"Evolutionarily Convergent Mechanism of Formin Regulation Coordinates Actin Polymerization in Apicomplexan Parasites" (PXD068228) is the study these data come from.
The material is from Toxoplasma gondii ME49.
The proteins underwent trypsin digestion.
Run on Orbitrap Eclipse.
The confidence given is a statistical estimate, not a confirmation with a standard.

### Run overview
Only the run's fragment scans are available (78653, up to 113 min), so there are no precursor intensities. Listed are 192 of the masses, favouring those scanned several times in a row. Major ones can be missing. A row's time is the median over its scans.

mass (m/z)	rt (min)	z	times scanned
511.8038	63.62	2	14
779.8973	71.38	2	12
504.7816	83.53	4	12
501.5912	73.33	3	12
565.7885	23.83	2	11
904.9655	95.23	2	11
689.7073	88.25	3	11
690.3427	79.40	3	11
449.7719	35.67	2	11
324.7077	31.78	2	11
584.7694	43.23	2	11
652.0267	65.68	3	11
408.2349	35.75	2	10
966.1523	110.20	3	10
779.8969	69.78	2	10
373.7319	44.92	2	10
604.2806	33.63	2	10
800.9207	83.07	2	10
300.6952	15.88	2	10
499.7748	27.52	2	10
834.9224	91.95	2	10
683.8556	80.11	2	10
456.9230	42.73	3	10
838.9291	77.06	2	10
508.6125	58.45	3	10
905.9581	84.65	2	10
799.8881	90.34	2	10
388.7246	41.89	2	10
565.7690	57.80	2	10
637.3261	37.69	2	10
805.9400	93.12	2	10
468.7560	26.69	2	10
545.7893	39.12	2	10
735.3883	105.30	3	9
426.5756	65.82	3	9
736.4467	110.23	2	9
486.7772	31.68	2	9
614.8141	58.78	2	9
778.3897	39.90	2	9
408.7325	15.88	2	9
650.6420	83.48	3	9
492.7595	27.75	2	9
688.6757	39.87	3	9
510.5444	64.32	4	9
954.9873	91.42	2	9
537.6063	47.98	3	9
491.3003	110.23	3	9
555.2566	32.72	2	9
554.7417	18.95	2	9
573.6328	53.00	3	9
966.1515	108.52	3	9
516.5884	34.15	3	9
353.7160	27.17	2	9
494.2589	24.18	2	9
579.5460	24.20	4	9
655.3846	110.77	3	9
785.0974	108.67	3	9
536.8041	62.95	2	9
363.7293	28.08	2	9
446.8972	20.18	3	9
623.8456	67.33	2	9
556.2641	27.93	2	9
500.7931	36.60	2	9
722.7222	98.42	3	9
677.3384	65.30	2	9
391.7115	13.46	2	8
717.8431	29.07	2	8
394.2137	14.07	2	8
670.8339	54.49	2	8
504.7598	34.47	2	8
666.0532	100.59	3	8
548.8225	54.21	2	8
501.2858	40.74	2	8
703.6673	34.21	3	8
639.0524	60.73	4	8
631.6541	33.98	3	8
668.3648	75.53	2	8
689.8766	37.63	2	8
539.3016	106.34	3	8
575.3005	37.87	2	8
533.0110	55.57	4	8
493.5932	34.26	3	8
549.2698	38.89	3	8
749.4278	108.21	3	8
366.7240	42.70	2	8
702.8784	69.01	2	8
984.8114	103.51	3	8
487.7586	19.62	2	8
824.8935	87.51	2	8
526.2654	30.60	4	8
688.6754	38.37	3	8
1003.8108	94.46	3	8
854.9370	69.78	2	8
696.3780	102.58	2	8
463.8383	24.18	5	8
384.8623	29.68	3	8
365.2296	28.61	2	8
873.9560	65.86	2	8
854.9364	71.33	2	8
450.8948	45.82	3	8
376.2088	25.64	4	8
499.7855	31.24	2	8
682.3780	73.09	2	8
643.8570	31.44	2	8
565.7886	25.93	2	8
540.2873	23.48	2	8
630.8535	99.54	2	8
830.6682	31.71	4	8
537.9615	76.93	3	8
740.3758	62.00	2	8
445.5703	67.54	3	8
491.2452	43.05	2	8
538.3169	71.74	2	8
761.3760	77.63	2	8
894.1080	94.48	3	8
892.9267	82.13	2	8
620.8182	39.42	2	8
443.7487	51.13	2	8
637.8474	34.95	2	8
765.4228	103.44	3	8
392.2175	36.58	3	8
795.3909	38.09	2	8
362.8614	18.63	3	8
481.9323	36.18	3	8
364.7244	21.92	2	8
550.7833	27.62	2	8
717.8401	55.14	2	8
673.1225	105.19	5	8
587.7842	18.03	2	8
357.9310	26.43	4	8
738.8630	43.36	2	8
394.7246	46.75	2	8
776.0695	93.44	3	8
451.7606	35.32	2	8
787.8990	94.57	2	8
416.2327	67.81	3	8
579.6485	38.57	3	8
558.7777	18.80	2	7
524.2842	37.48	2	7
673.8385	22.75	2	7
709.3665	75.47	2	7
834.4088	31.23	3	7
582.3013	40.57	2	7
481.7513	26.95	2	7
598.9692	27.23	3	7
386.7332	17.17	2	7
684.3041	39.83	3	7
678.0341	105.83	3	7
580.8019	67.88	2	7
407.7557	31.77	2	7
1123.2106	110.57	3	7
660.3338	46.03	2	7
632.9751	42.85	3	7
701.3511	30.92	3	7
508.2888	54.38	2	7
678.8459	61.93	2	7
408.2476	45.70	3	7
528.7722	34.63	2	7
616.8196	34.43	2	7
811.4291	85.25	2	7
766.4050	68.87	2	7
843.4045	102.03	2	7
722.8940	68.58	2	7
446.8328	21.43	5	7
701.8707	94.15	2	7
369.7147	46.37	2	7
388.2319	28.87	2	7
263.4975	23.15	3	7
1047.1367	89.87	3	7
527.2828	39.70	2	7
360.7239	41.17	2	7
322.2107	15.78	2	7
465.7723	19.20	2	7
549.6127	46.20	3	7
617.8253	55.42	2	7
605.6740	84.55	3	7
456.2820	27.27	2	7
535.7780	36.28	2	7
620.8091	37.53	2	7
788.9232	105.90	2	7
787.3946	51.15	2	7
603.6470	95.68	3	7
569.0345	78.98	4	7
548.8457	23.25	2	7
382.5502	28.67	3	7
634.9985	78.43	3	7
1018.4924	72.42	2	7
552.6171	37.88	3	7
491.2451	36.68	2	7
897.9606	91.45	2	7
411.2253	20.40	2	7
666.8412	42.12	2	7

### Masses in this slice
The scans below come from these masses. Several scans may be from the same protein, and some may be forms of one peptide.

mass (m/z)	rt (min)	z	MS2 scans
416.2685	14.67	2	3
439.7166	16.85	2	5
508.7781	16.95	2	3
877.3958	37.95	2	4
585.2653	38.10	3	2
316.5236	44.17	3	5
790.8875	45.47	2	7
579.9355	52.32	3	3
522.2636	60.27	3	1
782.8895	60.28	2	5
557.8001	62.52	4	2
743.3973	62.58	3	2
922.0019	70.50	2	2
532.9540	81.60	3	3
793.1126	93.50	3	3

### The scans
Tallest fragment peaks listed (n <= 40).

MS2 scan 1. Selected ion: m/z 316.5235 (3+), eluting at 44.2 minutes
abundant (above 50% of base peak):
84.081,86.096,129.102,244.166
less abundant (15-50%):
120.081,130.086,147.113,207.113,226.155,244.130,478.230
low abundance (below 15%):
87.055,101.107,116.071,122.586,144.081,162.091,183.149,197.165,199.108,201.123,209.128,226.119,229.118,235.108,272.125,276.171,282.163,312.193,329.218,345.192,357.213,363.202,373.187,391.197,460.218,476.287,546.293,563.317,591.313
Call: SFKDILPK [very high]
Identified fragments:
84.081,imm(K-NH3)
86.096,imm(L/I)
101.107,imm(K)
120.081,imm(F)
122.586,y2 2+
129.102,y1-H2O
130.086,y1-NH3
147.113,y1
201.123,int(DI-CO)
207.113,a2
226.155,y2-H2O
229.118,int(DI)
235.108,b2
244.130,int(KD)
244.166,y2
276.171,int(FK)
345.192,b3-H2O
357.213,int(KDI)
363.202,b3
391.197,int(FKD)
460.218,b4-H2O
478.230,b4
563.317,a5
591.313,b5

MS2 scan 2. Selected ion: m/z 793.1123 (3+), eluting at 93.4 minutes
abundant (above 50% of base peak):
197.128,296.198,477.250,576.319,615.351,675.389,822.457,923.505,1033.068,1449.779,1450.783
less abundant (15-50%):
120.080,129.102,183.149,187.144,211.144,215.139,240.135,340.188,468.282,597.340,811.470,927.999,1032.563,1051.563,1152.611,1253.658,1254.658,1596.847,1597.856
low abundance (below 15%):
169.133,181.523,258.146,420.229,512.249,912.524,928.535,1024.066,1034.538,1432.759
Call: LTVPIEKFPVTTQTFVVGC[+57.0215]IK [very high]
Identified fragments:
120.080,imm(F)
129.102,y1-H2O
183.149,int(PI-CO)
187.144,a2
197.128,b2-H2O
211.144,int(PI)
215.139,b2
240.135,int(EK-H2O)
258.146,int(EK)
296.198,b3-H2O
340.188,int(PIE)
420.229,y3
468.282,int(PIEK)
477.250,y4
576.319,y5
615.351,int(PIEKF)
675.389,y6
822.457,y7
923.505,y8
1032.563,y18 2+
1034.538,y9-NH3
1051.563,y9
1152.611,y10
1253.658,y11
1254.658,y11 isotope
1432.759,y13-NH3
1449.779,y13
1450.783,y13 isotope
1596.847,y14
1597.856,y14 isotope

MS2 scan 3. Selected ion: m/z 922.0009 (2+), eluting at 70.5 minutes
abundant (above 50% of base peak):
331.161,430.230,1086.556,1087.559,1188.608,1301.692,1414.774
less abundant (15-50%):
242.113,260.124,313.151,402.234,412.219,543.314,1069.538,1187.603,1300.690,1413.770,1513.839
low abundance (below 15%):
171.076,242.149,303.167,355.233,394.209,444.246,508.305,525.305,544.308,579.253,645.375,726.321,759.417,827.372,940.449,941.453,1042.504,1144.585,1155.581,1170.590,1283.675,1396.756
Call: STAAVILTPTENHFTLK [very high]
Identified fragments:
171.076,b2-H2O
242.113,b3-H2O
242.149,int(AAV)
260.124,b3
303.167,a4
313.151,b4-H2O
331.161,b4
355.233,int(AAVI)
402.234,a5
412.219,b5-H2O
430.230,b5
525.305,b6-H2O
543.314,b6
579.253,int(PTENH)
645.375,y5
726.321,int(PTENHF)
759.417,y6
1069.538,y9-NH3
1086.556,y9
1087.559,y9 isotope
1187.603,y10
1300.690,y11
1396.756,y12-NH3
1413.770,y12

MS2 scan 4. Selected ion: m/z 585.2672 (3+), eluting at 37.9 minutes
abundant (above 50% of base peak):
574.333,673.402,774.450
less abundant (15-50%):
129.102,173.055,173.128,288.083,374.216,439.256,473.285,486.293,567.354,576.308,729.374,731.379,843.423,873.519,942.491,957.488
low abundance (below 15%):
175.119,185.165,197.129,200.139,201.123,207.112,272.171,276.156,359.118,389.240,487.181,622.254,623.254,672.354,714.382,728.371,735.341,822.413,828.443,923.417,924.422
Call: GDDAQSC[+57.0215]M[+15.9949]VTVTVQAR [very high]
Identified fragments:
173.055,b2
173.128,int(VT-CO)
175.119,y1
201.123,int(VT)
288.083,b3
359.118,b4
374.216,y3
473.285,y4
487.181,b5
574.333,y5
673.402,y6
774.450,y7
873.519,y8

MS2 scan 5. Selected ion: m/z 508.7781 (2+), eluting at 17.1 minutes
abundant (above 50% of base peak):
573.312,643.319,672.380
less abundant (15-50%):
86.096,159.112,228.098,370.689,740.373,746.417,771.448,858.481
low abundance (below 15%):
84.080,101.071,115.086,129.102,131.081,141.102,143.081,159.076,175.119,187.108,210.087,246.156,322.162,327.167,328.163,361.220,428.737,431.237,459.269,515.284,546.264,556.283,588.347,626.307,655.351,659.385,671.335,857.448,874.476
Call: ASSVVNNVAR [very high]
Identified fragments:
131.081,a2
159.076,b2
159.112,int(SV-CO)
175.119,y1
187.108,int(SV)
228.098,b3-H2O
246.156,y2
327.167,b4-H2O
328.163,int(VNN)
459.269,y4
556.283,y5-NH3
573.312,y5
655.351,y6-NH3
672.380,y6
771.448,y7
858.481,y8

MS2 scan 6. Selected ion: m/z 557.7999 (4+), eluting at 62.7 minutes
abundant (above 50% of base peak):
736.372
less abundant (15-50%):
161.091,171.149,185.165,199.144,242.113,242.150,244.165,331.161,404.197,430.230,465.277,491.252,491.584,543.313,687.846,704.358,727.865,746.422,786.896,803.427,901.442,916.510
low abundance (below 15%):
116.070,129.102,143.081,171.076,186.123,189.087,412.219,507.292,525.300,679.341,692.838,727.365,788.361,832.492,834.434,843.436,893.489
Relative to scan 3, the neutral mass is about 385.18 Da heavier. Shared peaks include that scan's b4, b5 and b6.
Call: STAAVILTPTENHFTLKC[+57.0215]PK [very high]
Identified fragments:
129.102,y1-H2O
143.081,int(AA)
161.091,a2
171.076,b2-H2O
189.087,b2
242.113,b3-H2O
242.150,int(AAV)
244.165,y2
331.161,b4
404.197,y3
412.219,b5-H2O
430.230,b5
491.252,y12 3+
491.584,y12 3+ isotope
525.300,b6-H2O
543.313,b6
687.846,y11 2+
727.365,y12-H2O 2+
727.865,y12-NH3 2+
736.372,y12 2+
746.422,y6
786.896,y13 2+
834.434,y14-H2O 2+
843.436,y14 2+
893.489,y7

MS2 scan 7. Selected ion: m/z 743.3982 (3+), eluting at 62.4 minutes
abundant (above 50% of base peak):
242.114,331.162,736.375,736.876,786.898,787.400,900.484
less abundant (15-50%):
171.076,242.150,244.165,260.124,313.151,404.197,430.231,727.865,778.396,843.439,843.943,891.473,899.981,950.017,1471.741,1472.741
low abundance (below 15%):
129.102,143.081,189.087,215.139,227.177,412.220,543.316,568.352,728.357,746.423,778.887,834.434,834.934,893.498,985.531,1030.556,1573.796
Same neutral mass as scan 6, in a different charge state and at about the same time. The peaks in common include scan 6's b6, y2, y3, y6, y7, y12 2+, y13 2+ and y14 2+.
Call: STAAVILTPTENHFTLKC[+57.0215]PK [very high]
Identified fragments:
129.102,y1-H2O
143.081,int(AA)
171.076,b2-H2O
189.087,b2
215.139,int(LT)
227.177,int(IL)
242.114,b3-H2O
242.150,int(AAV)
244.165,y2
260.124,b3
313.151,b4-H2O
331.162,b4
404.197,y3
412.220,b5-H2O
430.231,b5
543.316,b6
727.865,y12-NH3 2+
736.375,y12 2+
736.876,y12 2+ isotope
746.423,y6
786.898,y13 2+
787.400,y13 2+ isotope
834.434,y14-H2O 2+
834.934,y14-NH3 2+
843.439,y14 2+
843.943,y14 2+ isotope
891.473,y15-NH3 2+
893.498,y7
899.981,y15 2+
900.484,y15 2+ isotope
1030.556,y8
1471.741,y12
1472.741,y12 isotope

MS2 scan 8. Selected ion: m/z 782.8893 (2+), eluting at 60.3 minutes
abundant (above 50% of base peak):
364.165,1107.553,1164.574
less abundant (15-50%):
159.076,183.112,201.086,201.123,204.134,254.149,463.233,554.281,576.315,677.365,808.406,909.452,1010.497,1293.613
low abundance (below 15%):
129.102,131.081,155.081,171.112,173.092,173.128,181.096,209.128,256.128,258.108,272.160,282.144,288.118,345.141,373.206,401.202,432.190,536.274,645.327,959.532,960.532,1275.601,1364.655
Call: LSAEGPTTMTLVC[+57.0215]GK [very high]
Identified fragments:
129.102,y1-H2O
131.081,int(SA-CO)
155.081,int(GP)
159.076,int(SA)
173.092,int(AE-CO)
173.128,a2
183.112,b2-H2O
201.086,int(AE)
201.123,b2
204.134,y2
254.149,b3-H2O
256.128,int(GPT)
258.108,int(AEG)
272.160,b3
288.118,int(SAE)
345.141,int(SAEG)
364.165,y3
373.206,a4
401.202,b4
463.233,y4
554.281,y10 2+
576.315,y5
645.327,int(PTTMTL)
677.365,y6
808.406,y7
909.452,y8
1010.497,y9
1107.553,y10
1164.574,y11
1275.601,y12-H2O
1293.613,y12
1364.655,y13

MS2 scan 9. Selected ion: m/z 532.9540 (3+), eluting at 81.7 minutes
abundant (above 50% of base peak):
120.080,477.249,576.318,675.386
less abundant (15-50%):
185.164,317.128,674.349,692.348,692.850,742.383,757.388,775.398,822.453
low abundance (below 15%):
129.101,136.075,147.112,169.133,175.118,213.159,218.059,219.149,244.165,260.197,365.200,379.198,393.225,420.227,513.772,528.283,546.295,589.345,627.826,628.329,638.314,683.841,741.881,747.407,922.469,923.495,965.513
Compared with scan 2, the neutral mass is about 780.47 Da lighter. Shared peaks include scan 2's y3, y4, y5, y6, y7 and y8.
Call: FPVTTQTFVVGC[+57.0215]IK [very high]
Identified fragments:
120.080,imm(F)
129.101,y1-H2O
147.112,y1
218.059,int(GC[+57.0215])
260.197,y2
317.128,int(VGC[+57.0215])
420.227,y3
477.249,y4
528.283,b5-H2O
546.295,b5
576.318,y5
628.329,int(PVTTQT)
674.349,b6
675.386,y6
747.407,a7
757.388,b7-H2O
775.398,b7
822.453,y7
922.469,b8
923.495,y8

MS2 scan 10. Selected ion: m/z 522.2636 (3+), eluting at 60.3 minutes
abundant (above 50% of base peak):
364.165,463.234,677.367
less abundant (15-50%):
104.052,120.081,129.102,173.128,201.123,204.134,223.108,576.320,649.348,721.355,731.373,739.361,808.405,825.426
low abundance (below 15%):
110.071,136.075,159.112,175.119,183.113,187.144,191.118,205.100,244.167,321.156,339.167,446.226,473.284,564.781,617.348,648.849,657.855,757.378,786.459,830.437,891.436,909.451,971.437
The same neutral mass as scan 8, in a different charge state and at about the same time. Shared peaks include scan 8's b2, y2, y3, y4, y5, y6, y7 and y8.
Call: LSAEGPTTMTLVC[+57.0215]GK [very high]
Identified fragments:
104.052,imm(M)
129.102,y1-H2O
173.128,a2
183.113,b2-H2O
201.123,b2
204.134,y2
244.167,a3
364.165,y3
446.226,y8-H2O 2+
463.234,y4
576.320,y5
677.367,y6
739.361,b8-H2O
757.378,b8
808.405,y7
891.436,y8-H2O
909.451,y8

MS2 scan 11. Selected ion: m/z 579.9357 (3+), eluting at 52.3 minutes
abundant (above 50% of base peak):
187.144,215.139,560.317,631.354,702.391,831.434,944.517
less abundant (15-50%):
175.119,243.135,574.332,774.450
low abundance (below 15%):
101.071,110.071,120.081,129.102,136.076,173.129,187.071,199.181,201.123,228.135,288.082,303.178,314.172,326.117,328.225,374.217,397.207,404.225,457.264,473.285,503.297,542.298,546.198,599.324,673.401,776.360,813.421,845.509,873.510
Compared with scan 4, this peptide measures about 15.99 Da lighter. Recurring here: that scan's b3, y1, y3, y4, y5, y6, y7 and y8.
Call: GDDAQSC[+57.0215]MVTVTVQAR [high]
Identified fragments:
101.071,imm(Q)
175.119,y1
288.082,b3
374.217,y3
473.285,y4
574.332,y5
673.401,y6
774.450,y7
873.510,y8
Likely also present: TLLEAAGVTAGR, charge 2, m/z 579.83; its peaks: b2 215.139, y3 303.178, b3 328.225, y4 404.225, b4 457.264, y5 503.297, y6 560.317, y7 631.354, y8 702.391, y9 831.434, y10 944.517

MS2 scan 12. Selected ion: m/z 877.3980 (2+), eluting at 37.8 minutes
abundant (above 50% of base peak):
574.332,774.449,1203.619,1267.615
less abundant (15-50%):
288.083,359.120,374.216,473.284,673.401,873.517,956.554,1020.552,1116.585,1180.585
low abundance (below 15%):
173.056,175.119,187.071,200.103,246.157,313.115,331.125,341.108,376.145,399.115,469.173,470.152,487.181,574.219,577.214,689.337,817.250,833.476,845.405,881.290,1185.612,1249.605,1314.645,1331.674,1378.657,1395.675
The same neutral mass as scan 4, at another charge and at about the same time. Shared peaks include that scan's b5, y1, y3, y4, y5, y6, y7 and y8.
Call: GDDAQSC[+57.0215]M[+15.9949]VTVTVQAR [very high]
Identified fragments:
173.056,b2
175.119,y1
187.071,int(DA)
200.103,int(AQ)
246.157,y2
288.083,b3
331.125,a4
341.108,b4-H2O
359.120,b4
374.216,y3
469.173,b5-H2O
470.152,b5-NH3
473.284,y4
487.181,b5
574.332,y5
673.401,y6
689.337,y12-H2O 2+
774.449,y7
873.517,y8
956.554,y9-CH4SO
1020.552,y9
1116.585,y10-CH4SO
1180.585,y10
1203.619,y11-CH4SO
1249.605,y11-H2O
1267.615,y11
1331.674,y12-CH4SO
1378.657,y12-NH3
1395.675,y12

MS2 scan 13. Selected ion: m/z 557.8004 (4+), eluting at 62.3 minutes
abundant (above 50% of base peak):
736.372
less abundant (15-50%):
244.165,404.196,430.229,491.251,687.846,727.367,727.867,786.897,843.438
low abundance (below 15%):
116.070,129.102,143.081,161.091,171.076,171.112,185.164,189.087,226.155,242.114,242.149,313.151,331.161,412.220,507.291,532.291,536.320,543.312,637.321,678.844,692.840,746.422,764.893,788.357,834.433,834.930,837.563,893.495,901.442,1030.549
The same neutral mass as scan 7, in a different charge state and at about the same time. Shared peaks include that scan's y2, y3, y6, y7, y8, y12 2+, y13 2+ and y14 2+.
Call: STAAVILTPTENHFTLKC[+57.0215]PK [very high]
Identified fragments:
129.102,y1-H2O
143.081,int(AA)
161.091,a2
171.076,b2-H2O
171.112,int(AV)
189.087,b2
226.155,y2-H2O
242.114,b3-H2O
242.149,int(AAV)
244.165,y2
313.151,b4-H2O
331.161,b4
404.196,y3
412.220,b5-H2O
430.229,b5
491.251,y12 3+
532.291,y4
543.312,b6
637.321,y10 2+
678.844,y11-H2O 2+
687.846,y11 2+
727.367,y12-H2O 2+
727.867,y12-H2O 2+ isotope
736.372,y12 2+
746.422,y6
786.897,y13 2+
834.433,y14-H2O 2+
834.930,y14-NH3 2+
843.438,y14 2+
893.495,y7
1030.549,y8

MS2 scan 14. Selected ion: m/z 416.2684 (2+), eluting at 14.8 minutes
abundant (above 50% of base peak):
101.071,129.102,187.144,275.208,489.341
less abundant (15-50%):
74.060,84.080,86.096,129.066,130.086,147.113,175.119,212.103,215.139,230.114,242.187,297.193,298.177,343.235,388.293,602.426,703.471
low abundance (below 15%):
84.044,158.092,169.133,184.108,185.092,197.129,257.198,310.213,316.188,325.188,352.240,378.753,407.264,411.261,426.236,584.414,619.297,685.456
Call: GATLTIKK [very high]
Identified fragments:
74.060,imm(T)
84.080,imm(K-NH3)
86.096,imm(L/I)
101.071,a2
129.066,b2
129.102,y1-H2O
130.086,y1-NH3
147.113,y1
187.144,int(TL-CO)
197.129,int(TL-H2O)
212.103,b3-H2O
215.139,int(TL)
230.114,b3
242.187,int(IK)
257.198,y2-H2O
275.208,y2
298.177,int(TLT-H2O)
316.188,int(TLT)
325.188,b4-H2O
343.235,y6-H2O 2+
352.240,y6 2+
378.753,y7-H2O 2+
388.293,y3
407.264,precursor-H2O 2+
426.236,b5-H2O
489.341,y4
584.414,y5-H2O
602.426,y5
685.456,y6-H2O
703.471,y6

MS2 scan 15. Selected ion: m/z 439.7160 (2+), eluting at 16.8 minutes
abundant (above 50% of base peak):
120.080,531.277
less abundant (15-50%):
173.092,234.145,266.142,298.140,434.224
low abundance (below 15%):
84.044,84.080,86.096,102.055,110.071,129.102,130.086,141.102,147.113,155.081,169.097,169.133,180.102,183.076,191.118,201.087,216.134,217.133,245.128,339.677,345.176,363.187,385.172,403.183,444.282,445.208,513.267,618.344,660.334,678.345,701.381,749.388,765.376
Call: EAFPAESK [very high]
Identified fragments:
84.044,imm(E-H2O)
84.080,imm(K-NH3)
102.055,a1
120.080,imm(F)
129.102,y1-H2O
130.086,y1-NH3
141.102,int(PA-CO)
147.113,y1
169.097,int(PA)
173.092,a2
183.076,b2-H2O
201.087,b2
216.134,y2-H2O
217.133,int(FP-CO)
234.145,y2
245.128,int(FP)
266.142,y5 2+
298.140,int(PAE)
339.677,y6 2+
345.176,y3-H2O
363.187,y3
385.172,int(PAES)
434.224,y4
445.208,b4
513.267,y5-H2O
531.277,y5
660.334,y6-H2O
678.345,y6
749.388,y7

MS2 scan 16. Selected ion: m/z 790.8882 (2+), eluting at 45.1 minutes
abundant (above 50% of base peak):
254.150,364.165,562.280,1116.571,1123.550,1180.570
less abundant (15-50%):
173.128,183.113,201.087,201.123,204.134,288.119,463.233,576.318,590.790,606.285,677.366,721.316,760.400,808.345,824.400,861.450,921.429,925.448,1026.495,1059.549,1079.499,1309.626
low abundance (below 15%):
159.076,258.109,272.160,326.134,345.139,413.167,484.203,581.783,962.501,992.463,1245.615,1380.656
Against scan 10, this peptide measures about 15.99 Da heavier. The peaks in common include scan 10's b2, y2, y3, y4, y5 and y6. Shifted by that mass: that scan's y7 to 824.400, y8 to 925.448.
Call: LSAEGPTTM[+15.9949]TLVC[+57.0215]GK [very high]
Identified fragments:
159.076,int(SA)
173.128,a2
183.113,b2-H2O
201.087,int(AE)
201.123,b2
204.134,y2
254.150,b3-H2O
258.109,int(AEG)
272.160,b3
288.119,int(SAE)
345.139,int(SAEG)
364.165,y3
463.233,y4
562.280,y10 2+
576.318,y5
581.783,y11-H2O 2+
590.790,y11 2+
677.366,y6
760.400,y7-CH4SO
824.400,y7
861.450,y8-CH4SO
925.448,y8
962.501,y9-CH4SO
1026.495,y9
1059.549,y10-CH4SO
1116.571,y11-CH4SO
1123.550,y10
1180.570,y11
1245.615,y12-CH4SO
1380.656,y13

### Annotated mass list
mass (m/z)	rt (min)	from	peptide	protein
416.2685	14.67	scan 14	GATLTIKK	Major surface antigen p30 (P13664)
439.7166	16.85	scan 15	EAFPAESK	Major surface antigen p30 (P13664)
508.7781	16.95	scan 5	ASSVVNNVAR	Major surface antigen p30 (P13664)
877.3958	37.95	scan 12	GDDAQSC[+57.0215]M[+15.9949]VTVTVQAR	Major surface antigen p30 (P13664)
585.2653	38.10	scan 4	GDDAQSC[+57.0215]M[+15.9949]VTVTVQAR	Major surface antigen p30 (P13664)
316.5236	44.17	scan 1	SFKDILPK	Major surface antigen p30 (P13664)
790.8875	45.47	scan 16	LSAEGPTTM[+15.9949]TLVC[+57.0215]GK	Major surface antigen p30 (P13664)
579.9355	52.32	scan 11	GDDAQSC[+57.0215]MVTVTVQAR	Major surface antigen p30 (P13664)
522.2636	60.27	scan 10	LSAEGPTTMTLVC[+57.0215]GK	Major surface antigen p30 (P13664)
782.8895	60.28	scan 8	LSAEGPTTMTLVC[+57.0215]GK	Major surface antigen p30 (P13664)
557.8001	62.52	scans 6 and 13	STAAVILTPTENHFTLKC[+57.0215]PK	Major surface antigen p30 (P13664)
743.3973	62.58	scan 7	STAAVILTPTENHFTLKC[+57.0215]PK	Major surface antigen p30 (P13664)
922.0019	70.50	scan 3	STAAVILTPTENHFTLK	Major surface antigen p30 (P13664)
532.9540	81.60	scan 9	FPVTTQTFVVGC[+57.0215]IK	Major surface antigen p30 (P13664)
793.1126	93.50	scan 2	LTVPIEKFPVTTQTFVVGC[+57.0215]IK	Major surface antigen p30 (P13664)

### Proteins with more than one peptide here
- Scans 1, 2, 3, 4, 5, 6, 7, 8, 9, 10, 11, 12, 13, 14, 15 and 16: 10 peptides of Major surface antigen p30 (P13664). These scans cover residues 65-84, 143-189, 203-217, 242-249 and 264-279 of its 336 residues.